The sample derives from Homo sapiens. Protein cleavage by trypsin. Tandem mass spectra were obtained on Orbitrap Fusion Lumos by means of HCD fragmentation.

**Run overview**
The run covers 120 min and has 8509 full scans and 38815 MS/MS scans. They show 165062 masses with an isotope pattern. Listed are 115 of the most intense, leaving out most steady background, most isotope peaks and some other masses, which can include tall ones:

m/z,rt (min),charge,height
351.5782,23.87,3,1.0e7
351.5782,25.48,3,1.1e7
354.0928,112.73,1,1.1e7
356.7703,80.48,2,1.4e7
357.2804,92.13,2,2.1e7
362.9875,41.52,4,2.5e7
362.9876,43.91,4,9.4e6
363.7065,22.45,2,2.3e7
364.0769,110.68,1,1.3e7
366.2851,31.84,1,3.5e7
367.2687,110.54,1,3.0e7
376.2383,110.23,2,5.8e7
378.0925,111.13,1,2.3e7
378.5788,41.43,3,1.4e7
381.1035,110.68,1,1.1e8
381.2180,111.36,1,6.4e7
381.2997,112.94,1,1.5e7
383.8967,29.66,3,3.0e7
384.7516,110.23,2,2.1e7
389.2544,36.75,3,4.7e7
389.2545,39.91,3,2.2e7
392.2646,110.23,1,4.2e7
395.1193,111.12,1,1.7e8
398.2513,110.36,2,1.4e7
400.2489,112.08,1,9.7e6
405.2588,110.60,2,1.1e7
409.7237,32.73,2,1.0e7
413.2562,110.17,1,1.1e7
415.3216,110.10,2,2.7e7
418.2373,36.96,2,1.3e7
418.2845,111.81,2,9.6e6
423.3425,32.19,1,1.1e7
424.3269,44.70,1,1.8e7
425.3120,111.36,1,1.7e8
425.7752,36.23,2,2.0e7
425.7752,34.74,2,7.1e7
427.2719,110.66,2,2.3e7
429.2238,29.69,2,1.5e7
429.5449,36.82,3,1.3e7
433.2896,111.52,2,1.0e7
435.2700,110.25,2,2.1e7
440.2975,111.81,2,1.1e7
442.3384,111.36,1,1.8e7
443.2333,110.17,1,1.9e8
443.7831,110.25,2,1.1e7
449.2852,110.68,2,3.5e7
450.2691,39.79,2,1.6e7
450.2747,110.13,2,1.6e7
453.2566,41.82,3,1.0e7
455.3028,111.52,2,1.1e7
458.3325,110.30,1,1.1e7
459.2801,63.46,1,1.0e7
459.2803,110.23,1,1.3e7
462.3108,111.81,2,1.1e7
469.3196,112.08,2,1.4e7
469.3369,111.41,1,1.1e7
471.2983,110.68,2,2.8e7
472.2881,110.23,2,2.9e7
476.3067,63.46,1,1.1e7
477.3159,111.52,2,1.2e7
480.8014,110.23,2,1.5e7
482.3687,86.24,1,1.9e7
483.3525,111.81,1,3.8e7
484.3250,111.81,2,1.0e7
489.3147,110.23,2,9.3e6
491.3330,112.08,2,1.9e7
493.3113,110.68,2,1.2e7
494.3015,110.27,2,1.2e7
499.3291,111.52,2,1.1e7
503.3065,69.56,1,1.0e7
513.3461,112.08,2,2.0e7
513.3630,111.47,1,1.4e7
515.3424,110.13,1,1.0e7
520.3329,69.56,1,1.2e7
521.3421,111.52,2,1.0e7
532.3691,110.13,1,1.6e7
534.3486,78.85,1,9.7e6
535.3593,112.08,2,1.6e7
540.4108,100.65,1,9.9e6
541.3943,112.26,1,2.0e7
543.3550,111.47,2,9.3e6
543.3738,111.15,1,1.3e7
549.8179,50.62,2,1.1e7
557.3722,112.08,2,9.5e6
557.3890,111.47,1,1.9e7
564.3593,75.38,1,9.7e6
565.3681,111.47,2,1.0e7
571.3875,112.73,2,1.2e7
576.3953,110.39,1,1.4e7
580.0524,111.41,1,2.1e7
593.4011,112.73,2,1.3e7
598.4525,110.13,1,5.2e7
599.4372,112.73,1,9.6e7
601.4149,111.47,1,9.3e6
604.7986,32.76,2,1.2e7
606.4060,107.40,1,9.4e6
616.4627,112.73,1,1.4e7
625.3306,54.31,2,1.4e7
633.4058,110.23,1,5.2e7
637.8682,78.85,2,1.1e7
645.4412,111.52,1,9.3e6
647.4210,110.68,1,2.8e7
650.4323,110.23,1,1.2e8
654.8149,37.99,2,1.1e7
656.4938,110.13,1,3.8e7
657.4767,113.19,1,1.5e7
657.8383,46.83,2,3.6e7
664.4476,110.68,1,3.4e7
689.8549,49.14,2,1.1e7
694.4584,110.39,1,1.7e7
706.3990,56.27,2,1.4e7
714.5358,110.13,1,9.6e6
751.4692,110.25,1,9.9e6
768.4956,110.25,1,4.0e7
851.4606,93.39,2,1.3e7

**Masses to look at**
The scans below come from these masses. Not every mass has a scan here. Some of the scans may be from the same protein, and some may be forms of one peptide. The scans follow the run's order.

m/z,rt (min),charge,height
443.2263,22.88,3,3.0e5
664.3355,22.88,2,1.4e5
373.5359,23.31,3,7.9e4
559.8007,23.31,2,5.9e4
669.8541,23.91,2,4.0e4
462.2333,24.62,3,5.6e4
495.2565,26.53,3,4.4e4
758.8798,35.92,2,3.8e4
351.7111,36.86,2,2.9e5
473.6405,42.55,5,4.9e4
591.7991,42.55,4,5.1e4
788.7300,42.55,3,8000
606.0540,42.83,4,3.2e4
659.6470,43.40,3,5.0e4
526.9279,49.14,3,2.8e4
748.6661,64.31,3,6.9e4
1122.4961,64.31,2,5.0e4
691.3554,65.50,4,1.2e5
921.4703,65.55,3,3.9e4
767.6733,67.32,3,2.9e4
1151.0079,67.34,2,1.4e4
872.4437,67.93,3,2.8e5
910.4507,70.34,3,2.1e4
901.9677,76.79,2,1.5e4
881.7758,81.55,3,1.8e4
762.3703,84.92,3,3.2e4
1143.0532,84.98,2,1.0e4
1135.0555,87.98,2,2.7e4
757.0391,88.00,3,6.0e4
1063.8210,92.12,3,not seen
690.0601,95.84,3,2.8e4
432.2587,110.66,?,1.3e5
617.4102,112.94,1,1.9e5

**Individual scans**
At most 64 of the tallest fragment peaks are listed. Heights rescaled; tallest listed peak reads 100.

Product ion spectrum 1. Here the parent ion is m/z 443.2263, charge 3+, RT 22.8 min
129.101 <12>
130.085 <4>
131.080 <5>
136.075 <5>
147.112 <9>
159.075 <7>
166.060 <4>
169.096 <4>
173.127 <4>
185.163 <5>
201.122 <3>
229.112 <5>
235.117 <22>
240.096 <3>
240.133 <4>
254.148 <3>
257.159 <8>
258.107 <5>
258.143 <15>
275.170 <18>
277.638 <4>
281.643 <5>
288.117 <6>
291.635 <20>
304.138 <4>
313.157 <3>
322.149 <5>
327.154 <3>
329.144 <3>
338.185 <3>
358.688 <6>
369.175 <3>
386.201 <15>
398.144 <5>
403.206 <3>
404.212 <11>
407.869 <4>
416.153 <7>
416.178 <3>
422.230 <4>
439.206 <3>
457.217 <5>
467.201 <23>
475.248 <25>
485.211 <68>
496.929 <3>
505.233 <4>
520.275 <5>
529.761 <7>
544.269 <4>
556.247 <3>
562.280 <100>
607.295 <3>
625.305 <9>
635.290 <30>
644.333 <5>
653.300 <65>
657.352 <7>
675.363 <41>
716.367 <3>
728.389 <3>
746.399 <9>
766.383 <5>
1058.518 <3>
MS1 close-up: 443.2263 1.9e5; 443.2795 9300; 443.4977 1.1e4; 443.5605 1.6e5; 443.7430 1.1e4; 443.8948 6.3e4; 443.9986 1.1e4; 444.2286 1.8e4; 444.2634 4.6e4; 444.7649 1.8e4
Explained peaks: y1 +K = 147.112 | y2 +Q = 275.170 | y3 +E = 404.212 | y4 +A = 475.248 | y5 +S = 562.280 | y5^2 = 281.643 | y6 +L = 675.363 | y6^2 = 338.185 | y7 +A = 746.399 | y8^2 +P = 422.230 | b2 +PH = 235.117 | b3 +S = 322.149 | b4 +Y = 485.211 | b5^2 +P = 291.635 | b6 +A = 653.300 | b6^2 = 327.154 | b7 +L = 766.383 | y1-H2O = 129.101 | y1-NH3 = 130.085 | y2-H2O = 257.159 | y2-NH3 = 258.143 | y3-H2O = 386.201 | y5-H2O = 544.269 | y6-H2O = 657.352 | y7-H2O = 728.389 | y11-NH3^2 = 607.295 | b3-H2O = 304.138 | b4-H2O = 467.201 | b6-H2O = 635.290 | a4 = 457.217 | a6 = 625.305 | internal SA-CO = 131.080 | internal SA = 159.075 | internal PA = 169.096 | internal LS-CO = 173.127 | internal LS = 201.122 | internal EQ-H2O = 240.096 | internal EQ = 258.107 | internal SAE = 288.117 | internal AEQ = 329.144 | internal SAEQ = 416.178 | Y immonium = 136.075
Proposed peptide: PHSYPALSAEQK (prob. 0.99)

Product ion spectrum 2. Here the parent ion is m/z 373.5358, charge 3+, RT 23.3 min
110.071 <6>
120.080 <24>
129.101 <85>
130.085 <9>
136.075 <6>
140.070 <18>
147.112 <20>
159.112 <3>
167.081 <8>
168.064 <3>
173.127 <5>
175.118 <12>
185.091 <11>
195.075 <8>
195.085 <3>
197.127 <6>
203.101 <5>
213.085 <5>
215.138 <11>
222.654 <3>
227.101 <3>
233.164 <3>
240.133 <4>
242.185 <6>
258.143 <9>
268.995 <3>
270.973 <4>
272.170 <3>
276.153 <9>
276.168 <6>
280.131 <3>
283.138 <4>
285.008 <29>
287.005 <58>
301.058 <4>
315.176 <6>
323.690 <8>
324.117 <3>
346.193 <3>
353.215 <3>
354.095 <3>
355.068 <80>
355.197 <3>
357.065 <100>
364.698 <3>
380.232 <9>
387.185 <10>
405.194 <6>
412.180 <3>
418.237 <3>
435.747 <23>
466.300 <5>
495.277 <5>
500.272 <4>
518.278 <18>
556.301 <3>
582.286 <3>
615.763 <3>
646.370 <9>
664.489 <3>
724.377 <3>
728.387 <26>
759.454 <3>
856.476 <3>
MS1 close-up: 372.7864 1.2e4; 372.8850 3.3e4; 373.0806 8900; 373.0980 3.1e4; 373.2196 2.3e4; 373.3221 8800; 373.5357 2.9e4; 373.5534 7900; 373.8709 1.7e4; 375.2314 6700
Explained peaks: y1 +K = 147.112 | y2 +E = 276.153 | y3 +E = 405.194 | y3^2 = 203.101 | y4 +L = 518.278 | y5 +K = 646.370 | y5^2 = 323.690 | y6 +L = 759.454 | y6^2 = 380.232 | y8^2 +TE = 495.277 | y1-H2O = 129.101 | y1-NH3 = 130.085 | y2-H2O = 258.143 | y3-H2O = 387.185 | y4-H2O = 500.272 | y5-NH3^2 = 315.176 | y7-H2O^2 = 435.747 | b2-H2O = 213.085
Proposed peptide: ETELKLEEK (prob. 0.99)

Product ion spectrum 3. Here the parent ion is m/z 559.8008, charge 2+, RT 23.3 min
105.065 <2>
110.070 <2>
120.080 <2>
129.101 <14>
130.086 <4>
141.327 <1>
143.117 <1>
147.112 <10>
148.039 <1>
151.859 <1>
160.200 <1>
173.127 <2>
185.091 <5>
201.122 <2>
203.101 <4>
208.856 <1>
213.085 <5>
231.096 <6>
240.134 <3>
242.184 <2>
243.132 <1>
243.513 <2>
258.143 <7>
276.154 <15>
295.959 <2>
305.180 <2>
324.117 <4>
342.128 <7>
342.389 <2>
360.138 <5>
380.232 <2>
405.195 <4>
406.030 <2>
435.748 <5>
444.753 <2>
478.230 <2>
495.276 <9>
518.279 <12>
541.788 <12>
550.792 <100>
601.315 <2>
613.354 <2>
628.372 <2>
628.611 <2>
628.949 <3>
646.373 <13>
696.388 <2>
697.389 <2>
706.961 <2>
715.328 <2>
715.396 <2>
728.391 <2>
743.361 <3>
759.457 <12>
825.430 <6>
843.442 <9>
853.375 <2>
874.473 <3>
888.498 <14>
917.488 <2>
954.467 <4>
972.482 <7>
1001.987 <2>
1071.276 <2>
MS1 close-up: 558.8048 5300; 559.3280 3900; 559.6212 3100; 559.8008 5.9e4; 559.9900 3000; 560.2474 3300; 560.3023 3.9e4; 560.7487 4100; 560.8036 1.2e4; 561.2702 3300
Same neutral mass as scan 2, at another charge and at about the same time. Recurring here: scan 2's y1, y2, y3, y4, y5, y6, y6^2 and y8^2.
Explained peaks: y1 +K = 147.112 | y2 +E = 276.154 | y3 +E = 405.195 | y4 +L = 518.279 | y5 +K = 646.373 | y6 +L = 759.457 | y6^2 = 380.232 | y7 +E = 888.498 | y7^2 = 444.753 | y8^2 +T = 495.276 | b2 +ET = 231.096 | b3 +E = 360.138 | b5 +LK = 601.315 | b7 +LE = 843.442 | b8 +E = 972.482 | y1-H2O = 129.101 | y1-NH3 = 130.086 | y2-H2O = 258.143 | y7-H2O^2 = 435.748 | b2-H2O = 213.085 | b3-H2O = 342.128 | b6-H2O = 696.388 | b7-H2O = 825.430 | b8-H2O = 954.467 | b8-NH3^2 = 478.230 | a2 = 203.101 | precursor-H2O^2 = 550.792 | internal LK = 242.184 | internal EL = 243.132
Proposed peptide: ETELKLEEK (prob. 0.99)

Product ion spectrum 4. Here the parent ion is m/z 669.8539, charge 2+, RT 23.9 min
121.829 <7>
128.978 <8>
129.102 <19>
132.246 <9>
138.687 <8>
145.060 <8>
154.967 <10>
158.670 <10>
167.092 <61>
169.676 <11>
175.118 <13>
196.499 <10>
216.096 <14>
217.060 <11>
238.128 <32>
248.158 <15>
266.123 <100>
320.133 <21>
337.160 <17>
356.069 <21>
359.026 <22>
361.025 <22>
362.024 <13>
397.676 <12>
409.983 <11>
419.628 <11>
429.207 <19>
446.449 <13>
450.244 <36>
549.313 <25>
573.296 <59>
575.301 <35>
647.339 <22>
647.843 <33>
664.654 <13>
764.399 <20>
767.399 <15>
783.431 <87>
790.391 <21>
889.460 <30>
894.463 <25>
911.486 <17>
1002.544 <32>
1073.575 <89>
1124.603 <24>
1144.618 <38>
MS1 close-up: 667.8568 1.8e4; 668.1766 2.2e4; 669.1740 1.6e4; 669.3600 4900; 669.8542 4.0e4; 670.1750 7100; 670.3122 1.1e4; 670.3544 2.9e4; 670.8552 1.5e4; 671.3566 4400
Explained peaks: y2 +TK = 248.158 | y5 +PET = 575.301 | y7 +SQ = 790.391 | y8 +V = 889.460 | y9 +L = 1002.544 | y10 +A = 1073.575 | y11 +A = 1144.618 | b2 +(cam)-HA = 266.123 | b3 +A = 337.160 | b4 +L = 450.244 | b5 +V = 549.313 | b7 +SQ = 764.399 | y1-H2O = 129.102 | a1 = 167.092 | a2 = 238.128 | internal SQ = 216.096
Proposed peptide: (cam)-HAALVSQPETTK (prob. 0.60) / H(cam)AALVSQPETTK (prob. 0.30)
Too few site-determining ions to place the modification firmly.

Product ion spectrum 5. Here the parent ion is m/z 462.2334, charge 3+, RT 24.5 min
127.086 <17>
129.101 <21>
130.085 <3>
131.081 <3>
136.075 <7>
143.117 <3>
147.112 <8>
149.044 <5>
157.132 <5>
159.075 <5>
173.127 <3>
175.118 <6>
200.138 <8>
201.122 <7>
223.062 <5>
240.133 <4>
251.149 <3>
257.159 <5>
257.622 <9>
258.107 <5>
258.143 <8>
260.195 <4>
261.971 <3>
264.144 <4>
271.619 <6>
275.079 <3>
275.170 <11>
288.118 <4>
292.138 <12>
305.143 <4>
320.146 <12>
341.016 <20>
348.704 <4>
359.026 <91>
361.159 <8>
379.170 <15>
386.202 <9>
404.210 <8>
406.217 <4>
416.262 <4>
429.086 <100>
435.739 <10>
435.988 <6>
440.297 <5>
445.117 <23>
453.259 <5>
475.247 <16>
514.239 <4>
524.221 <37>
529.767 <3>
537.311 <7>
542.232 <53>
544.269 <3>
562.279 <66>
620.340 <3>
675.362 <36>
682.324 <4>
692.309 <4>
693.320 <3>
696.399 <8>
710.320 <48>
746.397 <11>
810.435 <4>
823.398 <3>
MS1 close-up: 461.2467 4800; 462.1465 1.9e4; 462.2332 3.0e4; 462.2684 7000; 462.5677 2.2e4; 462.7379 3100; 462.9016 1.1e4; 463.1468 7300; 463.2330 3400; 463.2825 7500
Relative to scan 1, the neutral mass is about 57.02 Da heavier. The peaks in common include scan 1's y1, y2, y3, y4, y5, y6 and y7. Moved by the same mass, divided by the ion's charge: that scan's b2 to 292.138, b3 to 379.170, b4 to 542.232, b5^2 to 320.146, b6 to 710.320.
Explained peaks: y1 +K = 147.112 | y2 +Q = 275.170 | y3 +E = 404.210 | y4 +A = 475.247 | y5 +S = 562.279 | y6 +L = 675.362 | y7 +A = 746.397 | b2 +(cam)-PH = 292.138 | b3 +S = 379.170 | b4 +Y = 542.232 | b4^2 = 271.619 | b5^2 +P = 320.146 | b6 +A = 710.320 | b7 +L = 823.398 | y1-H2O = 129.101 | y1-NH3 = 130.085 | y2-H2O = 257.159 | y2-NH3 = 258.143 | y3-H2O = 386.202 | y5-H2O = 544.269 | b3-H2O = 361.159 | b4-H2O = 524.221 | b6-H2O = 692.309 | a1 = 127.086 | a2 = 264.144 | a4 = 514.239 | a6 = 682.324 | internal SA-CO = 131.081 | internal SA = 159.075 | internal LS-CO = 173.127 | internal LS = 201.122 | internal EQ = 258.107 | internal SAE = 288.118 | Y immonium = 136.075
Proposed peptide: (cam)-PHSYPALSAEQK (prob. 0.70) / PH(cam)SYPALSAEQK (prob. 0.05)
Too few site-determining ions to place the modification firmly.

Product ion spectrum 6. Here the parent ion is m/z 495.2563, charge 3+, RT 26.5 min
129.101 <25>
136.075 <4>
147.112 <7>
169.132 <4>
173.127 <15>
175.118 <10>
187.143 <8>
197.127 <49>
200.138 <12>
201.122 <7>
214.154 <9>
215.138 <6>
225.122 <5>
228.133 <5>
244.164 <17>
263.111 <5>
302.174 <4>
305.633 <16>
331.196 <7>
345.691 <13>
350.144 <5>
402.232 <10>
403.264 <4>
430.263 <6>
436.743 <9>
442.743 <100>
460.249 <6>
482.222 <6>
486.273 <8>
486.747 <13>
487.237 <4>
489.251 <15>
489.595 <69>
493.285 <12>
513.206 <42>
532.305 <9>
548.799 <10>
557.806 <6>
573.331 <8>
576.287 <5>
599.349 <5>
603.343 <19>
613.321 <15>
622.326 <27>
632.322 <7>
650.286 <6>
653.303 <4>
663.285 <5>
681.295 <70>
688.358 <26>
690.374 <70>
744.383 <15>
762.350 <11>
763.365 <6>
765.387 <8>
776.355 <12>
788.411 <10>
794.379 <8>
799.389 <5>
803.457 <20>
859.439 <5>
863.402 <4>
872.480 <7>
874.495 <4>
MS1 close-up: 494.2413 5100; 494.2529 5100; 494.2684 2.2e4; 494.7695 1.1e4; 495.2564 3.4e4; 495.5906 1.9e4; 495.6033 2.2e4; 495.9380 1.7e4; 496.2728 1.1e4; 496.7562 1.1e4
Explained peaks: y1 +K = 147.112 | y3 +QK = 403.264 | y4 +E = 532.305 | y5 +A = 603.343 | y5^2 = 302.174 | y6 +S = 690.374 | y6^2 = 345.691 | y7 +L = 803.457 | y7^2 = 402.232 | y8 +A = 874.495 | y9^2 +P = 486.273 | b2 +(fo)-PH = 263.111 | b3 +S = 350.144 | b4 +Y = 513.206 | b5^2 +P = 305.633 | b6 +A = 681.295 | b7 +L = 794.379 | y1-H2O = 129.101 | b6-H2O = 663.285 | b8-H2O = 863.402 | a6 = 653.303 | precursor-H2O^3 = 489.251 | Y immonium = 136.075
Proposed peptide: (fo)-PHSYPALSAEQKK (prob. 0.90)

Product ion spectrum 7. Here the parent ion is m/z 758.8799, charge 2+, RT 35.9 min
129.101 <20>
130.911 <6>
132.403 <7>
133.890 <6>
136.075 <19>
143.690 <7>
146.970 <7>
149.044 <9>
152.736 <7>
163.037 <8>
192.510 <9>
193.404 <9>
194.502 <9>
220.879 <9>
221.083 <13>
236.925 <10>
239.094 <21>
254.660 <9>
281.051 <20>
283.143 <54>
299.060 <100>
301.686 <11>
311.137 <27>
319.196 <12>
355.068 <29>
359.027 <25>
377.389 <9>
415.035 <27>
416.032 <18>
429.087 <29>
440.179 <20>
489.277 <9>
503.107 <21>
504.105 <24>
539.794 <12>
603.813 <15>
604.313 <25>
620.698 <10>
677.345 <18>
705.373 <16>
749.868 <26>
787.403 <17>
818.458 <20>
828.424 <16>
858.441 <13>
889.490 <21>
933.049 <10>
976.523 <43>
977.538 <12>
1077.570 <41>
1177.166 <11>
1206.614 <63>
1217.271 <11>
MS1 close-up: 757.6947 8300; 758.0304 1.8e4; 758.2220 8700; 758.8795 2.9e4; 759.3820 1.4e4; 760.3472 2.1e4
Explained peaks: y3 +ATK = 319.196 | y6 +KEE = 705.373 | y7 +L = 818.458 | y8 +A = 889.490 | y9 +S = 976.523 | y10 +T = 1077.570 | y11 +E = 1206.614 | y11^2 = 603.813 | y12^2 +F = 677.345 | b2 +YF = 311.137 | b3 +E = 440.179 | y1-H2O = 129.101 | a2 = 283.143 | precursor-H2O^2 = 749.868 | Y immonium = 136.075
Proposed peptide: YFETSALKEEATK (prob. 0.99)

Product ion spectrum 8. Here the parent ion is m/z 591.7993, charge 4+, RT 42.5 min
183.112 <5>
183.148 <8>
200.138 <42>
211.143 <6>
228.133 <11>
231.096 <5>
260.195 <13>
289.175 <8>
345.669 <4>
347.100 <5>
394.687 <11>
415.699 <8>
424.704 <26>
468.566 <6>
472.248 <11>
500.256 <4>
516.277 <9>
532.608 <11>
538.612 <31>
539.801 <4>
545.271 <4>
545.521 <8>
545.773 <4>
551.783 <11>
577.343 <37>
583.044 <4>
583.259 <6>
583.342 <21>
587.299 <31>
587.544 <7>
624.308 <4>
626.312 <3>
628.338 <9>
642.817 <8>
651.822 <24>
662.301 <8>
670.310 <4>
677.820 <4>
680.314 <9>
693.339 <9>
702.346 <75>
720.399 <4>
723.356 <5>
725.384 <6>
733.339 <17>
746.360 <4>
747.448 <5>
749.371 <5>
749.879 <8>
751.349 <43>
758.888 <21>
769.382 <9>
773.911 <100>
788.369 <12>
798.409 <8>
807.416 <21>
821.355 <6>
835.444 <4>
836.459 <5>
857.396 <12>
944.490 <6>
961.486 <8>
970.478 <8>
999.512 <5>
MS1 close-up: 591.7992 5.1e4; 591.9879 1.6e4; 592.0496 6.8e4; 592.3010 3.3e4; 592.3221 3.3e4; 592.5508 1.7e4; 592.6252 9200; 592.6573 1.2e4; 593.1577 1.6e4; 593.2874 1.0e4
Explained peaks: y2 +IK = 260.195 | y5 +PPE = 583.342 | y6 +H = 720.399 | y8 +HS = 944.490 | y10^2 +SA = 551.783 | y11^2 +A = 587.299 | y12^2 +E = 651.822 | y13^2 +T = 702.346 | y13^3 = 468.566 | y14^2 +L = 758.888 | y15^2 +P = 807.416 | y15^3 = 538.612 | b6 = 680.314 | b7 +A = 751.349 | b8^2 +P = 424.704 | b9 +L = 961.486 | y12-H2O^2 = 642.817 | y13-H2O^2 = 693.339 | y14-H2O^2 = 749.879 | y15-H2O^2 = 798.409 | b6-H2O = 662.301 | b7-H2O = 733.339 | b8-H2O^2 = 415.699 | a7 = 723.356 | precursor-NH3^4 = 587.544 | internal PL-CO = 183.148 | internal PL = 211.143 | internal TE = 231.096
Proposed peptide: APHWTSAPLTEASAHSHPPEIK (prob. 0.99)

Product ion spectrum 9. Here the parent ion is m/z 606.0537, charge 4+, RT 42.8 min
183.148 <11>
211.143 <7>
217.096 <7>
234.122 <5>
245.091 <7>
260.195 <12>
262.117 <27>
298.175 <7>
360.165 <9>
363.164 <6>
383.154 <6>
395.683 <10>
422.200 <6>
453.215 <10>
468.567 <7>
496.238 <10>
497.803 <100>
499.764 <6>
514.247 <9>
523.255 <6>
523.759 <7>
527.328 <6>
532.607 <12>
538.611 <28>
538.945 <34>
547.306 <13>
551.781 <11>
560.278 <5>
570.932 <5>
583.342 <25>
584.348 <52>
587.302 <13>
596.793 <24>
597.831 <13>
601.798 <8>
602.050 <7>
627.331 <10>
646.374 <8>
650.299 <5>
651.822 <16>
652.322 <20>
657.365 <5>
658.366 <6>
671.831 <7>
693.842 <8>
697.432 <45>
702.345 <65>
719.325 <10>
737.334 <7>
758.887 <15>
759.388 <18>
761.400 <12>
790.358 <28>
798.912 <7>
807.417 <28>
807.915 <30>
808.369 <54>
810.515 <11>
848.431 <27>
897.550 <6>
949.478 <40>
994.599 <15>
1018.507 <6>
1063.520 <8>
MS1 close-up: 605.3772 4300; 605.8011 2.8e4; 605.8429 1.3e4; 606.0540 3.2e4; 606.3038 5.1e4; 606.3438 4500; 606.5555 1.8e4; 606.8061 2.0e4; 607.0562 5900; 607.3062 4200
Explained peaks: y2 +IK = 260.195 | y5 +PPE = 583.342 | y10^2 = 551.781 | y11^2 +A = 587.302 | y12^2 +E = 651.822 | y13^2 +T = 702.345 | y13^3 = 468.567 | y14^2 +L = 758.887 | y15^2 +P = 807.417 | y15^3 = 538.611 | b5 = 650.299 | b6 +S = 737.334 | b7 +A = 808.369 | b8^2 +P = 453.215 | b9 +L = 1018.507 | b10^2 +T = 560.278 | b6-H2O = 719.325 | b6-H2O^2 = 360.165 | b7-H2O = 790.358 | b7-H2O^2 = 395.683 | precursor-NH3^4 = 601.798 | y15^3 iso1 = 538.945 | precursor-NH3^4 iso1 = 602.050 | y12^2 iso1 = 652.322 | y14^2 iso1 = 759.388 | y15^2 iso1 = 807.915
Proposed peptide: APH(cam)WTSAPLTEASAHSHPPEIK (prob. 0.20) / (cam)-APHWTSAPLTEASAHSHPPEIK (prob. 0.15)
Too few site-determining ions to place the modification firmly.

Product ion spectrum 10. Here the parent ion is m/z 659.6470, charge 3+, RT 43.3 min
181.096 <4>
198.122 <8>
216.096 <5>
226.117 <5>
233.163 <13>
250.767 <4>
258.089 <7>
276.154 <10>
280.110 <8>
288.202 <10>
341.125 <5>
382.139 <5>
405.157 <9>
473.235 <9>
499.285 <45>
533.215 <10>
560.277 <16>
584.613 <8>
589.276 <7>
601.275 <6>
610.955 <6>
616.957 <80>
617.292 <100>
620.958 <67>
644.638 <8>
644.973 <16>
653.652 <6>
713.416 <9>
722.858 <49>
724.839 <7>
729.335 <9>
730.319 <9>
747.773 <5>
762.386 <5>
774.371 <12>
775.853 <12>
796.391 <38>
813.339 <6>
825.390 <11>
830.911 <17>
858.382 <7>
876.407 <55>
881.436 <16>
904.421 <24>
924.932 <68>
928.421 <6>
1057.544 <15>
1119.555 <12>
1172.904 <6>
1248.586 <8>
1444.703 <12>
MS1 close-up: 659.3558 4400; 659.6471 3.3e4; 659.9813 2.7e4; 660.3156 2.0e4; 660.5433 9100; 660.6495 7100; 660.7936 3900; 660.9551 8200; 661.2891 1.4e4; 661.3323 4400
Explained peaks: y2 +EK = 276.154 | y7 = 904.421 | y9 +SK = 1119.555 | y9^2 = 560.277 | y10 +E = 1248.586 | y12 +PV = 1444.703 | y12^2 = 722.858 | y13^2 +F = 796.391 | y14^2 +C(cam) = 876.407 | y15^2 +P = 924.932 | y15^3 = 616.957 | b2 +(cam)-AP = 226.117 | b4 +C(cam)F = 533.215 | b6 +PV = 729.335 | b7 +E = 858.382 | y4-H2O = 499.285 | a2 = 198.122 | internal PC(cam) = 258.089 | internal PC(cam)F = 405.157 | internal FPVE = 473.235 | internal PC(cam)FPV = 601.275 | internal PC(cam)FPVE = 730.319 | y15^3 iso1 = 617.292
Proposed peptide: (cam)-APC(cam)FPVESKEEEQIEK (prob. 0.80)

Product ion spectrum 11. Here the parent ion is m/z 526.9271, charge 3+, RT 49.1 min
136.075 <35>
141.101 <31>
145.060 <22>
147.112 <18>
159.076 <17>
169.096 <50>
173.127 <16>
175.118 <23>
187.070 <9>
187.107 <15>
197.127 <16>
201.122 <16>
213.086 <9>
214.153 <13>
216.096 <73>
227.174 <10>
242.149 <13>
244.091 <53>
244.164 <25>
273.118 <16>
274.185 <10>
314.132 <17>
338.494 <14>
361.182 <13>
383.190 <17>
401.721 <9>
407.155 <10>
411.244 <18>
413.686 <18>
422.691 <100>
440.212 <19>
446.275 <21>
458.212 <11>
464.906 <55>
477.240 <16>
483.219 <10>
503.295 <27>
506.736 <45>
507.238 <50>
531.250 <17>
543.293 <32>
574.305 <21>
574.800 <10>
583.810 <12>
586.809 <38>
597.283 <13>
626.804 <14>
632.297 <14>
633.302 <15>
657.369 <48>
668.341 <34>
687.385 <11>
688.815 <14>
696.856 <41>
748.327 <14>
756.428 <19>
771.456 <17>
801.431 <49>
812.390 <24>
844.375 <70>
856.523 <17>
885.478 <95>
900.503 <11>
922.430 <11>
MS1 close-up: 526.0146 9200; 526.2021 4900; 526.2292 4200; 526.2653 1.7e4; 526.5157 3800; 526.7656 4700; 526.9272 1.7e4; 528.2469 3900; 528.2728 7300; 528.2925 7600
Explained peaks: y1 +R = 175.118 | y2 +V = 274.185 | y3 +H = 411.244 | y4 +Y = 574.305 | y5 +L = 687.385 | y6 +N = 801.431 | y7 +V = 900.503 | y10^2 +GGA = 543.293 | y11^2 +S = 586.809 | y12^2 +Y = 668.341 | b2 +(cam)-DA = 244.091 | b3 +Y = 407.155 | a1 = 145.060 | a2 = 216.096 | internal SGGA = 273.118 | Y immonium = 136.075
Proposed peptide: (cam)-DAYSGGAVNLYHVR (prob. 0.60) / D(cam)AYSGGAVNLYHVR (prob. 0.10)
Too few site-determining ions to place the modification firmly.

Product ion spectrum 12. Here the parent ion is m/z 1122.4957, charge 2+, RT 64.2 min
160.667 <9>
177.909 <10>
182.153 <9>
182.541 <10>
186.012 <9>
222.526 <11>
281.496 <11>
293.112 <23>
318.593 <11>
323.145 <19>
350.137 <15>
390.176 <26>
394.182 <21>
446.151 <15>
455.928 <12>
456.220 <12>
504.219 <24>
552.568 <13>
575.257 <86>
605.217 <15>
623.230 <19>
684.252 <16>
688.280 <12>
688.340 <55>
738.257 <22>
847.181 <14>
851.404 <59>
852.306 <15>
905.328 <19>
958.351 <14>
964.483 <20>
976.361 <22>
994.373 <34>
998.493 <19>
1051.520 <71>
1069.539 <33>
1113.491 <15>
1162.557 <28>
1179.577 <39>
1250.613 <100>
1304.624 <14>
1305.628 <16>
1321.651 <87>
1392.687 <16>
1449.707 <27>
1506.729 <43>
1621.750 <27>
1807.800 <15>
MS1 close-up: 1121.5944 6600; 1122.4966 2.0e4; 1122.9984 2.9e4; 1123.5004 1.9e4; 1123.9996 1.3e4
Explained peaks: y3 +HAY = 390.176 | y4 +N = 504.219 | y5 +A = 575.257 | y6 +I = 688.340 | y7 +Y = 851.404 | y8 +L = 964.483 | y9 +S = 1051.520 | y10 +Q = 1179.577 | y11 +A = 1250.613 | y12 +A = 1321.651 | y13 +A = 1392.687 | y14 +G = 1449.707 | y15 +G = 1506.729 | y16 +D = 1621.750 | b2 +YE = 293.112 | b3 +G = 350.137 | b6 +SGE = 623.230 | b7 +D = 738.257 | b9 +GG = 852.306 | b11 +AA = 994.373 | y10-NH3 = 1162.557 | y12-NH3 = 1304.624 | b6-H2O = 605.217 | b10-H2O = 905.328 | b11-H2O = 976.361 | precursor-H2O^2 = 1113.491 | internal ANH = 323.145 | internal ANHA = 394.182 | y12-NH3 iso1 = 1305.628
Proposed peptide: YEGSGEDGGAAAQSLYIANHAY (prob. 0.99)

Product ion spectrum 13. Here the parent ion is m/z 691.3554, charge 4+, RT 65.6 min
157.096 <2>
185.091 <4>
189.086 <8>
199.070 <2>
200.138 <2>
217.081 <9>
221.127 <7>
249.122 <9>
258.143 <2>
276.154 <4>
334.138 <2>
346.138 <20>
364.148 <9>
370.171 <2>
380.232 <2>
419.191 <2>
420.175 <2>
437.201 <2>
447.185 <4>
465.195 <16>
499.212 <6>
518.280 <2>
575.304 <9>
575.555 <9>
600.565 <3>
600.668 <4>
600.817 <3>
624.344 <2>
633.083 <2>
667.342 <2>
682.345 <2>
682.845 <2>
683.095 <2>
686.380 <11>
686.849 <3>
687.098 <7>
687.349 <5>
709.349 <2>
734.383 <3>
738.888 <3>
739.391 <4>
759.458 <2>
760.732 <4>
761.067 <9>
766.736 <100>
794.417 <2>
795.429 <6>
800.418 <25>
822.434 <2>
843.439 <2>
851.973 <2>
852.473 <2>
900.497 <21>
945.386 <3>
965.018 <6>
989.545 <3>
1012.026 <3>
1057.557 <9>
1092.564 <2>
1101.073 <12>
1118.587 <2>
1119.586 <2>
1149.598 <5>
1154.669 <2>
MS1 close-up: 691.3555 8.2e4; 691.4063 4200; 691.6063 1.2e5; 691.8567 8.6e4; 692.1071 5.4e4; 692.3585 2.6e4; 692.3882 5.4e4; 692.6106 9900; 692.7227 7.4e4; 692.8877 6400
Compared with scan 3, this peptide measures about 1643.81 Da heavier. Recurring here: scan 3's y2, y4, y6 and y6^2.
Explained peaks: y2 +EK = 276.154 | y4 +LE = 518.280 | y6 +LK = 759.458 | y6^2 = 380.232 | y8 +TE = 989.545 | y9 +E = 1118.587 | y12^2 +TEK = 738.888 | y13^2 +L = 795.429 | y14^2 +I = 851.973 | y15^2 +P = 900.497 | y15^3 = 600.668 | y16^2 +E = 965.018 | y18^2 +GQ = 1057.557 | y19^2 +S = 1101.073 | y19^3 = 734.383 | y20^2 +P = 1149.598 | y20^3 = 766.736 | y21^3 +T = 800.418 | y21^4 = 600.565 | b2 +DT = 217.081 | b3 +F = 364.148 | b4 +T = 465.195 | y2-H2O = 258.143 | y19-NH3^2 = 1092.564 | b2-H2O = 199.070 | b3-H2O = 346.138 | b4-H2O = 447.185 | b9-H2O = 945.386 | a2 = 189.086 | a4 = 437.201 | precursor-H2O^4 = 686.849 | precursor-NH3^4 = 687.098 | internal PS-CO = 157.096 | internal PS = 185.091 | internal TF-CO = 221.127 | internal TF = 249.122 | internal PSGQ = 370.171 | internal PSGQE = 499.212 | y21^4 iso1 = 600.817 | precursor-NH3^4 iso1 = 687.349 | y12^2 iso1 = 739.391 | y14^2 iso1 = 852.473 | y9 iso1 = 1119.586
Proposed peptide: DTFTPSGQEPILTEKETELKLEEK (prob. 0.99)

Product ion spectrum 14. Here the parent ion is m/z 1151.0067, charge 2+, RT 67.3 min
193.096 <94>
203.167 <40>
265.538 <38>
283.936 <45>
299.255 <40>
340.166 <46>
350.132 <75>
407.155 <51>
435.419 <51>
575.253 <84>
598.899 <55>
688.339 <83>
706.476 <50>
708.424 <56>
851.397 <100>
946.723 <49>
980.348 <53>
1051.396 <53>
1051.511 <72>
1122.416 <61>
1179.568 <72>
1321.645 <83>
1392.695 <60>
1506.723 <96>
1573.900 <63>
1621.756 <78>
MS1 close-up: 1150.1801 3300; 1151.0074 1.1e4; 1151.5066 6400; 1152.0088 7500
Against scan 12, this peptide measures about 57.02 Da heavier. Shared peaks include that scan's y6, y7, y9, y10, y12, y13, y15 and y16. Moved by the same mass: that scan's b2 to 350.132, b3 to 407.155, b11 to 1051.396.
Explained peaks: y5 = 575.253 | y6 +I = 688.339 | y7 +Y = 851.397 | y9 +SL = 1051.511 | y10 +Q = 1179.568 | y12 +AA = 1321.645 | y13 +A = 1392.695 | y15 +GG = 1506.723 | y16 +D = 1621.756 | b2 +(cam)-YE = 350.132 | b3 +G = 407.155 | b10 = 980.348 | b11 +A = 1051.396 | b12 +A = 1122.416 | a1 = 193.096
Proposed peptide: (cam)-YEGSGEDGGAAAQSLYIANHAY (prob. 0.70)

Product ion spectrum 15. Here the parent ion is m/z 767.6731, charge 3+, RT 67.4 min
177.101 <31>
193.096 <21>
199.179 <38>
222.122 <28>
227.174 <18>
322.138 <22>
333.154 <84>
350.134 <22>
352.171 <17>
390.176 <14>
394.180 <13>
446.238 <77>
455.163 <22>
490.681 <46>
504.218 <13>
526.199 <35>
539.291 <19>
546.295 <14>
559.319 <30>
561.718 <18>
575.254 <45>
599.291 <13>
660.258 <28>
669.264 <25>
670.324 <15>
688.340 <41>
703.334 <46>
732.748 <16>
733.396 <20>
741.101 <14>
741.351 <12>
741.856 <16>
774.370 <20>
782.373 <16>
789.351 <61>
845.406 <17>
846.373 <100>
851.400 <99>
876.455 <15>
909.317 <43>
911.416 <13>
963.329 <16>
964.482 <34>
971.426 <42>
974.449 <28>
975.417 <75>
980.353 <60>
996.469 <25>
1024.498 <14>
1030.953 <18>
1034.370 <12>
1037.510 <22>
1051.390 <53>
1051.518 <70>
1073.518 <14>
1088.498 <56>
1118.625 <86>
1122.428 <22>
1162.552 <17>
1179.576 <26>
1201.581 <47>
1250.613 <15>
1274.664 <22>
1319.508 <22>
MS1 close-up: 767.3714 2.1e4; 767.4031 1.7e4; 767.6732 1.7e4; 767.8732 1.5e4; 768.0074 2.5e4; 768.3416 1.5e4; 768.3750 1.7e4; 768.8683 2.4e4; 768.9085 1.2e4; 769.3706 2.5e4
Explained peaks: y3 +HAY = 390.176 | y4 +N = 504.218 | y5 +A = 575.254 | y6 +I = 688.340 | y7 +Y = 851.400 | y8 +L = 964.482 | y9 +S = 1051.518 | y10 +Q = 1179.576 | y11 +A = 1250.613 | b2 +YE(cam) = 350.134 | b9 = 909.317 | b10 +A = 980.353 | b11 +A = 1051.390 | b12 +A = 1122.428 | y10-NH3 = 1162.552 | b14-H2O = 1319.508 | a2 = 322.138 | internal ANHA = 394.180
Proposed peptide: YE(cam)GSGEDGGAAAQSLYIANHAY (prob. 0.30) / YEGSGED(cam)GGAAAQSLYIANHAY (prob. 0.05) / YEGSGE(cam)DGGAAAQSLYIANHAY (prob. 0.05)
Too few site-determining ions to place the modification firmly.

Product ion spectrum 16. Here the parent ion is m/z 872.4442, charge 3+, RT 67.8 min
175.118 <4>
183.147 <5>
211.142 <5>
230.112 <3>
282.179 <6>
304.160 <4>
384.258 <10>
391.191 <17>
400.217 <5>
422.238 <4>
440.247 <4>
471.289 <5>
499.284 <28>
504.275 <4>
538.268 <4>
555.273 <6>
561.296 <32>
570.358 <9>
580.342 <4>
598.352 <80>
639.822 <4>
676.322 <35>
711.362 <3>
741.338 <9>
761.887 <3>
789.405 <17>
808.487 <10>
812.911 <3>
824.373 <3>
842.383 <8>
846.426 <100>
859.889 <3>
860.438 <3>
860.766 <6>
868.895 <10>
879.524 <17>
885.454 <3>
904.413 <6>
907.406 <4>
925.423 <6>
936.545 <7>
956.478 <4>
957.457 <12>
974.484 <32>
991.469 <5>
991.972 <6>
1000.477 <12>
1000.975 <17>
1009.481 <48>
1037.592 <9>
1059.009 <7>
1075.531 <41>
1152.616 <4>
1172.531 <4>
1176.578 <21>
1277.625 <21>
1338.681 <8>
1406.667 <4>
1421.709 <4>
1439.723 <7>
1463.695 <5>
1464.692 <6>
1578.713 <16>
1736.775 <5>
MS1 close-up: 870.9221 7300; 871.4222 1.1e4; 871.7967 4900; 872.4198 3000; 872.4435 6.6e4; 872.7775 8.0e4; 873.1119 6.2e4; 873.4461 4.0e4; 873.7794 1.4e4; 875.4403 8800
Explained peaks: y1 +R = 175.118 | y2 +E = 304.160 | y3 +S = 391.191 | y4 +L = 504.275 | y5 +G = 561.296 | y6 +D = 676.322 | y7 +L = 789.405 | y8 +G = 846.426 | y9 +Q = 974.484 | y10 +T = 1075.531 | y10^2 = 538.268 | y11 +T = 1176.578 | y12 +T = 1277.625 | y13 +E = 1406.667 | y14 +G = 1463.695 | y15 +D = 1578.713 | y17 +GT = 1736.775 | y17^2 = 868.895 | y18^2 +A = 904.413 | y20^2 +PL = 1009.481 | y21^2 +V = 1059.009 | b4 = 400.217 | b5 +V = 499.284 | b6 +V = 598.352 | b8 +PL = 808.487 | b9 +A = 879.524 | b10 +G = 936.545 | b11 +T = 1037.592 | b12 +D = 1152.616 | b14 +GE = 1338.681 | b15 +T = 1439.723 | y9-H2O = 956.478 | y9-NH3 = 957.457 | y17-H2O^2 = 859.889 | y20-H2O^2 = 1000.477 | y20-NH3^2 = 1000.975 | b6-H2O = 580.342 | b15-H2O = 1421.709 | b15-H2O^2 = 711.362 | b16-H2O^2 = 761.887 | a5 = 471.289 | a6 = 570.358 | internal PL-CO = 183.147 | internal PL = 211.142 | internal TQ = 230.112 | internal PLA = 282.179 | internal KGVV = 384.258 | internal PLAGT = 440.247 | internal PLAGTD = 555.273 | y14 iso1 = 1464.692
Proposed peptide: VDKGVVPLAGTDGETTTQGLDGLSER (prob. 0.99)

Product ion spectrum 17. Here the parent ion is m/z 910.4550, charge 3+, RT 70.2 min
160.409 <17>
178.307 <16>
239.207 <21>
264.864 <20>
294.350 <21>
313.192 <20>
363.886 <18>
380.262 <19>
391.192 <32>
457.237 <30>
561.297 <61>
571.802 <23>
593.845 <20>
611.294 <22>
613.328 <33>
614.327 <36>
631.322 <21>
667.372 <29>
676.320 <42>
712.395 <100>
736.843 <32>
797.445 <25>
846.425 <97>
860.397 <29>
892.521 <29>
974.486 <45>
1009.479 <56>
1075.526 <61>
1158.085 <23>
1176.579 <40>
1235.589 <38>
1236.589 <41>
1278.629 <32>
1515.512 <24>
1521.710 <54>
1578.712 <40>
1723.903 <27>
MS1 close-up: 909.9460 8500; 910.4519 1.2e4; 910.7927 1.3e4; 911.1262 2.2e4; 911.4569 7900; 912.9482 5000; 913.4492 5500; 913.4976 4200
Explained peaks: y3 +SER = 391.192 | y5 +GL = 561.297 | y6 +D = 676.320 | y8 +GL = 846.425 | y9 +Q = 974.486 | y10 +T = 1075.526 | y11 +T = 1176.579 | y15 = 1578.712 | y20^2 = 1009.479 | b3 +VDK(glut) = 457.237 | b5 +GV = 613.328 | b6 +V = 712.395 | y17-NH3^2 = 860.397
Proposed peptide: VDK(glut)GVVPLAGTDGETTTQGLDGLSER (prob. 0.40)

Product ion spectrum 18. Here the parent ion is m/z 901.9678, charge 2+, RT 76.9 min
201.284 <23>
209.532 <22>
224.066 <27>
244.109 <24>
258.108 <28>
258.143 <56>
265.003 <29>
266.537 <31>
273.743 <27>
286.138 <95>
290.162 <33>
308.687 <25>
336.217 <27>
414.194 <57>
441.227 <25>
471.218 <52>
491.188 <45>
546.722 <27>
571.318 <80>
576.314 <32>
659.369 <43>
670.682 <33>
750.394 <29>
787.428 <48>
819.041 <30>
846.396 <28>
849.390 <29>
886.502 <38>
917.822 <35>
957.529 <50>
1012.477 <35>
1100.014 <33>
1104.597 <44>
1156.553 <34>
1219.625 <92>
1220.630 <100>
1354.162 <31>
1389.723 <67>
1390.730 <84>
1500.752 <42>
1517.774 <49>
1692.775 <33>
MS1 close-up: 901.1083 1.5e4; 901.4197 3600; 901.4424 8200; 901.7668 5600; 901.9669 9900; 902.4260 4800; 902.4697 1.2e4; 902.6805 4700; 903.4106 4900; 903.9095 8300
Explained peaks: y6 = 659.369 | y7 +Q = 787.428 | y8 +V = 886.502 | y9 +A = 957.529 | y10 +F = 1104.597 | y11 +D = 1219.625 | y13 +GL = 1389.723 | y14 +Q = 1517.774 | b2 +(cam)-VE = 286.138 | b3 +Q = 414.194 | b4 +G = 471.218 | b7 +LDF = 846.396 | y14-NH3 = 1500.752 | y14-H2O^2 = 750.394 | a2 = 258.143 | internal EQ = 258.108 | y11 iso1 = 1220.630 | y13 iso1 = 1390.730
Proposed peptide: (cam)-VEQGLDFAVQGQLDVK (prob. 0.60) / VE(cam)QGLDFAVQGQLDVK (prob. 0.10)
Too few site-determining ions to place the modification firmly.

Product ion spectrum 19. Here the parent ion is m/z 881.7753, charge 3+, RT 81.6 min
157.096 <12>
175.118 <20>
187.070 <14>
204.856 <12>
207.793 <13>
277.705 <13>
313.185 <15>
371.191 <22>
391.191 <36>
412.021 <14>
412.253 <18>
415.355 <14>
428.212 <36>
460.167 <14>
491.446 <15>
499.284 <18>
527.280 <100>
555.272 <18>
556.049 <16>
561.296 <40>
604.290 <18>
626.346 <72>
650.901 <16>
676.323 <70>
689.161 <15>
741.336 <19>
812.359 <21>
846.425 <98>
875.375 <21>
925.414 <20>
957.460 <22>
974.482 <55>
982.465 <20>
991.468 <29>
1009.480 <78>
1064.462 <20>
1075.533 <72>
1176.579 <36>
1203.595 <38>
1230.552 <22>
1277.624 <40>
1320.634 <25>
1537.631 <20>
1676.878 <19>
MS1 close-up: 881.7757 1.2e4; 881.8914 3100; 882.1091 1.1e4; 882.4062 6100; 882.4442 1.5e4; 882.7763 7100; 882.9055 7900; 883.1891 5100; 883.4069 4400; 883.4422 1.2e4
Relative to scan 16, the neutral mass is about 27.99 Da heavier. Shared peaks include scan 16's y5, y6, y8, y9, y10, y11, y12 and y20^2. Moved by the same mass: that scan's b4 to 428.212, b5 to 527.280, b6 to 626.346.
Explained peaks: y1 +R = 175.118 | y3 +SE = 391.191 | y5 +GL = 561.296 | y6 +D = 676.323 | y8 +GL = 846.425 | y9 +Q = 974.482 | y10 +T = 1075.533 | y11 +T = 1176.579 | y12 +T = 1277.624 | y20^2 = 1009.480 | b3 +VDK(fo) = 371.191 | b4 +G = 428.212 | b5 +V = 527.280 | b6 +V = 626.346 | y9-NH3 = 957.460 | a5 = 499.284 | internal GV = 157.096 | internal GE = 187.070 | internal K(fo)GV = 313.185 | internal K(fo)GVV = 412.253 | internal PLAGTD = 555.272
Proposed peptide: VDK(fo)GVVPLAGTDGETTTQGLDGLSER (prob. 0.85)

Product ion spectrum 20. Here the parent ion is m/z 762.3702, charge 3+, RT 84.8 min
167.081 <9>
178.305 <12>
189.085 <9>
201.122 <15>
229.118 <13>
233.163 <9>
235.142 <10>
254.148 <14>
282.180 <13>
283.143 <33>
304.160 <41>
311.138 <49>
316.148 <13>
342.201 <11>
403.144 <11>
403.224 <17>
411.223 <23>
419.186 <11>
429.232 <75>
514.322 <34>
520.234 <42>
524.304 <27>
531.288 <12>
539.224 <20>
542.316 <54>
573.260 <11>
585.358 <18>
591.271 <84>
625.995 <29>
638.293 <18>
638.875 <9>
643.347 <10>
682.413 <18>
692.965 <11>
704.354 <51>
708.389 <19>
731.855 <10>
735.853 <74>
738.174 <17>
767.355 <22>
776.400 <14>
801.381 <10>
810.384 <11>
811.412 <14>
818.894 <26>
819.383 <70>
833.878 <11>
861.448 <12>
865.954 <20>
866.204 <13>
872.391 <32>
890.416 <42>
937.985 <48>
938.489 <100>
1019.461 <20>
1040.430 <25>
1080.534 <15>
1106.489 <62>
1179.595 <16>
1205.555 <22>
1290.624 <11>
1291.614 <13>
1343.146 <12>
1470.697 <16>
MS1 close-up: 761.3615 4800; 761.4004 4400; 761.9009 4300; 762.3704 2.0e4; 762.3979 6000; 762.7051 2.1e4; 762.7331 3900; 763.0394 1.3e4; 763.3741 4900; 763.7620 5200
Explained peaks: y2 +ER = 304.160 | y3 +D = 419.186 | y4 +T = 520.234 | y5 +A = 591.271 | y6 +L = 704.354 | y7 +D = 819.383 | y8 +A = 890.416 | y9 +E = 1019.461 | y10 +S = 1106.489 | y11 +V = 1205.555 | y14 +PPA = 1470.697 | y14^2 = 735.853 | y16^2 +P(ox)C(cam) = 872.391 | b2 +LS = 201.122 | b4 +VE = 429.232 | b5 +I = 542.316 | b10 = 1080.534 | b11 +V = 1179.595 | y5-H2O = 573.260 | b3-H2O = 282.180 | b4-H2O = 411.223 | b5-H2O = 524.304 | a5 = 514.322 | internal VE = 229.118 | internal SVE = 316.148 | internal VEI = 342.201 | internal SEAD = 403.144 | internal P(ox)C(cam)PPA = 539.224 | internal P(ox)C(cam)PPAV = 638.293
Proposed peptide: LSVEIP(ox)C(cam)PPAVSEADLATDER (prob. 0.90)

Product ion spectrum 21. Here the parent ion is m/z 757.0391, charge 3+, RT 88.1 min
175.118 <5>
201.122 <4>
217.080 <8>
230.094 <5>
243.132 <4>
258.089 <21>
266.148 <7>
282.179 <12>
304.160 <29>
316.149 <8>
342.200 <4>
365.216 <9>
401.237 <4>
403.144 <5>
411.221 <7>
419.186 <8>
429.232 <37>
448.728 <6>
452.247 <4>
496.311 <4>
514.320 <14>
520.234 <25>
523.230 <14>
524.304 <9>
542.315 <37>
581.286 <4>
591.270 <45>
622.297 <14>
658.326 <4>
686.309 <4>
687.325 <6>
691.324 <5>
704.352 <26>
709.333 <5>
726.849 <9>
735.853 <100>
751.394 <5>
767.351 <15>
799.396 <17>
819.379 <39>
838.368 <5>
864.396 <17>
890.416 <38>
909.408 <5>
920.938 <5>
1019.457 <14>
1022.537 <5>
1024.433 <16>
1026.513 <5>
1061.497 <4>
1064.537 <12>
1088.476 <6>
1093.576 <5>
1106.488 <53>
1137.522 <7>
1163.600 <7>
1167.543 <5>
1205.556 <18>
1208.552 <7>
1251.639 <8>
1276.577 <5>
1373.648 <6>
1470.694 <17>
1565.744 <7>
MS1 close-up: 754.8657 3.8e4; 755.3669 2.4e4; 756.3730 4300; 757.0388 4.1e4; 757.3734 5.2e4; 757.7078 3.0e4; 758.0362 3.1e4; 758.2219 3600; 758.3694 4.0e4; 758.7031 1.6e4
Relative to scan 20, this peptide measures about 15.99 Da lighter. Shared peaks include that scan's y6, y7, y8, y9, y10, y11, y14 and y14^2. Shifted by that mass, divided by the ion's charge: that scan's b10 to 1064.537, b11 to 1163.600, y16^2 to 864.396.
Explained peaks: y1 +R = 175.118 | y2 +E = 304.160 | y3 +D = 419.186 | y4 +T = 520.234 | y5 +A = 591.270 | y6 +L = 704.352 | y7 +D = 819.379 | y8 +A = 890.416 | y9 +E = 1019.457 | y10 +S = 1106.488 | y11 +V = 1205.556 | y13 +PA = 1373.648 | y13^2 = 687.325 | y14 +P = 1470.694 | y14^2 = 735.853 | y16^2 +PC(cam) = 864.396 | y17^2 +I = 920.938 | b2 +LS = 201.122 | b4 +VE = 429.232 | b5 +I = 542.315 | b7 +PC(cam) = 799.396 | b10 +PPA = 1064.537 | b11 +V = 1163.600 | b15 = 1565.744 | y10-H2O = 1088.476 | y14-H2O^2 = 726.849 | b3-H2O = 282.179 | b4-H2O = 411.221 | b5-H2O = 524.304 | a4 = 401.237 | a5 = 514.320 | internal SE = 217.080 | internal PC(cam)-CO = 230.094 | internal EI = 243.132 | internal PC(cam) = 258.089 | internal PPA = 266.148 | internal SVE = 316.149 | internal VEI = 342.200 | internal PPAV = 365.216 | internal SEAD = 403.144 | internal PPAVS = 452.247 | internal PC(cam)PPA = 523.230 | internal PPAVSE = 581.286 | internal PC(cam)PPAV = 622.297
Proposed peptide: LSVEIPC(cam)PPAVSEADLATDER (prob. 0.99)

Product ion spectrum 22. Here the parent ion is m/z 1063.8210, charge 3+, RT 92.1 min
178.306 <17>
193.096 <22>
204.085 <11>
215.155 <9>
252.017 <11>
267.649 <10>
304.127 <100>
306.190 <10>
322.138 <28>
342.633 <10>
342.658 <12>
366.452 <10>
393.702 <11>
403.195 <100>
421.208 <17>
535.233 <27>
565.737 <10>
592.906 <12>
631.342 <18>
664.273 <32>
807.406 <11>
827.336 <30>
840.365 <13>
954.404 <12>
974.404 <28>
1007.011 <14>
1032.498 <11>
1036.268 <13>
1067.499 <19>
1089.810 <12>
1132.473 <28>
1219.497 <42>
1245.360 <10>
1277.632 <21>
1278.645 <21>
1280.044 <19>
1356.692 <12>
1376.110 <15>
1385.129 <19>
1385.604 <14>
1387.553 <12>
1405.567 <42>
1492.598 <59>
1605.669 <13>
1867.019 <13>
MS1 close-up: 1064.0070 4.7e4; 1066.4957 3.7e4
Explained peaks: y5 = 535.233 | y6 +E = 664.273 | y7 +Y = 827.336 | y8 +F = 974.404 | y10 +GT = 1132.473 | y11 +S = 1219.497 | y13 +GE = 1405.567 | y14 +S = 1492.598 | y15 +L = 1605.669 | y24^2 = 1280.044 | b2 +(cam)-YT = 322.138 | b3 +V = 421.208 | b5 +PL = 631.342 | y13-H2O = 1387.553 | y26-H2O^2 = 1376.110 | b2-H2O = 304.127 | b3-H2O = 403.195 | a1 = 193.096
Proposed peptide: (cam)-YTVPLPSPVQDSENLSGESGTFYEGTDDK (prob. 0.40)

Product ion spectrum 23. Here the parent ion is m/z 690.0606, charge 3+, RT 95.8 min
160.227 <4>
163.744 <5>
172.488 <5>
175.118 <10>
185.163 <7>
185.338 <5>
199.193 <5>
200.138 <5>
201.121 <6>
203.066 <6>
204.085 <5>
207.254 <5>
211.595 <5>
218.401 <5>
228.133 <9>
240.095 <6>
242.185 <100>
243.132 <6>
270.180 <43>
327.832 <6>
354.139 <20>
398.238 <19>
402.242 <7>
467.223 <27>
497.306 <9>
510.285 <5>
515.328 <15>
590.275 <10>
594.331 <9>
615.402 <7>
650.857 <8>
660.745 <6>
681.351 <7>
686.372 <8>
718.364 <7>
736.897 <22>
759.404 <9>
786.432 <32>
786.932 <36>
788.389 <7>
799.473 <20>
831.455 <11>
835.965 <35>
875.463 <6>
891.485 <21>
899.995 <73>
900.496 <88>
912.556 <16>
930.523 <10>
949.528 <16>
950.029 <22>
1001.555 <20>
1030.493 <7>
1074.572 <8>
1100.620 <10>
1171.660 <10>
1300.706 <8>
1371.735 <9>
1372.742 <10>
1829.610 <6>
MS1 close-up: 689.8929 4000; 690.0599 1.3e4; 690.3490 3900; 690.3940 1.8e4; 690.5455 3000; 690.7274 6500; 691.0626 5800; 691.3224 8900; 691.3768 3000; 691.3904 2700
Explained peaks: y5 = 590.275 | y6 +K = 718.364 | y7 +L = 831.455 | y8 +V = 930.523 | y9 +A = 1001.555 | y10 +V = 1100.620 | y11 +A = 1171.660 | y12 +E = 1300.706 | y12^2 = 650.857 | y13 +A = 1371.735 | y13^2 = 686.372 | y14^2 +T = 736.897 | y15^2 +V = 786.432 | y16^2 +V = 835.965 | y17^2 +Q = 899.995 | y18^2 +V = 949.528 | b2 +(cam)-IV = 270.180 | b3 +Q = 398.238 | b4 +V = 497.306 | y17-NH3^2 = 891.485 | a2 = 242.185 | internal VQ-CO = 200.138 | internal VT = 201.121 | internal VQ = 228.133 | y15^2 iso1 = 786.932 | y17^2 iso1 = 900.496 | y18^2 iso1 = 950.029 | y13 iso1 = 1372.742
Proposed peptide: (cam)-IVQVVTAEAVAVLKGEQEK (prob. 0.70)

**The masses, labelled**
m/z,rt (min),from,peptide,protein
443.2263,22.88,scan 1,PHSYPALSAEQK,ALDOC
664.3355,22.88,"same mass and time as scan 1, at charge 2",PHSYPALSAEQK,ALDOC
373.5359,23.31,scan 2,ETELKLEEK,MAP2
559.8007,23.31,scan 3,ETELKLEEK,MAP2
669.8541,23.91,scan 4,(cam)-HAALVSQPETTK (site uncertain),MAP2
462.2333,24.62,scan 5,(cam)-PHSYPALSAEQK (uncertain),"ALDOC, if the peptide is right"
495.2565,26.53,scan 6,(fo)-PHSYPALSAEQKK,ALDOC
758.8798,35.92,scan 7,YFETSALKEEATK,MAP2
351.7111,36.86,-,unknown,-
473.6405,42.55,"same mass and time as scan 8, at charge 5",APHWTSAPLTEASAHSHPPEIK,MAP2
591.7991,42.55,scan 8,APHWTSAPLTEASAHSHPPEIK,MAP2
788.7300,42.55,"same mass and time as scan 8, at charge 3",APHWTSAPLTEASAHSHPPEIK,MAP2
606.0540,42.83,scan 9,APH(cam)WTSAPLTEASAHSHPPEIK (only a guess),"MAP2, if the peptide is right"
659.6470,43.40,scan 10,(cam)-APC(cam)FPVESKEEEQIEK (uncertain),"MAP2, if the peptide is right"
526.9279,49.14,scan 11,(cam)-DAYSGGAVNLYHVR (uncertain),"PSMB5, if the peptide is right"
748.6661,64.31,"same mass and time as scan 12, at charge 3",YEGSGEDGGAAAQSLYIANHAY,ALDOC
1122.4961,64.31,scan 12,YEGSGEDGGAAAQSLYIANHAY,ALDOC
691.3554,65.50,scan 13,DTFTPSGQEPILTEKETELKLEEK,MAP2
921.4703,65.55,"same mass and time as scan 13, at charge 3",DTFTPSGQEPILTEKETELKLEEK,MAP2
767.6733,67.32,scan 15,YE(cam)GSGEDGGAAAQSLYIANHAY (only a guess),"ALDOC, if the peptide is right"
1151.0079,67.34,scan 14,(cam)-YEGSGEDGGAAAQSLYIANHAY (uncertain),"ALDOC, if the peptide is right"
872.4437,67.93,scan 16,VDKGVVPLAGTDGETTTQGLDGLSER,ALDOC
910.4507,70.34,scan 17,VDK(glut)GVVPLAGTDGETTTQGLDGLSER (only a guess),"ALDOC, if the peptide is right"
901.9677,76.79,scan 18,(cam)-VEQGLDFAVQGQLDVK (uncertain),"MAP2, if the peptide is right"
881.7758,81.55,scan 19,VDK(fo)GVVPLAGTDGETTTQGLDGLSER,ALDOC
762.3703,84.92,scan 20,LSVEIP(ox)C(cam)PPAVSEADLATDER,MAP2
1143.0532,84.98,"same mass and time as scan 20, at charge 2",LSVEIP(ox)C(cam)PPAVSEADLATDER,MAP2
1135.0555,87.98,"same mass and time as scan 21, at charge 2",LSVEIPC(cam)PPAVSEADLATDER,MAP2
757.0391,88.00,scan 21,LSVEIPC(cam)PPAVSEADLATDER,MAP2
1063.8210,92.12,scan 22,(cam)-YTVPLPSPVQDSENLSGESGTFYEGTDDK (only a guess),"MAP2, if the peptide is right"
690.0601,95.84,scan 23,(cam)-IVQVVTAEAVAVLKGEQEK (uncertain),"MAP2, if the peptide is right"
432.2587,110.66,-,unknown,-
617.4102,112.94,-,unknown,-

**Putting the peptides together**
- Scans 1, 6, 12, 16 and 19: 4 peptides of Fructose-bisphosphate aldolase C (ALDOC, P09972). These scans cover residues 2-14, 109-134 and 343-364 of its 364 residues. Scans 5, 14, 15 and 17 may belong here too.
- Scans 2, 3, 4, 7, 8, 13, 20 and 21: 6 peptides of Microtubule-associated protein 2 (MAP2, P11137). These scans cover residues 11-32, 194-205, 424-447, 572-584 and 1169-1189 of its 1827 residues. Scans 9, 10, 18, 22 and 23 may belong here too.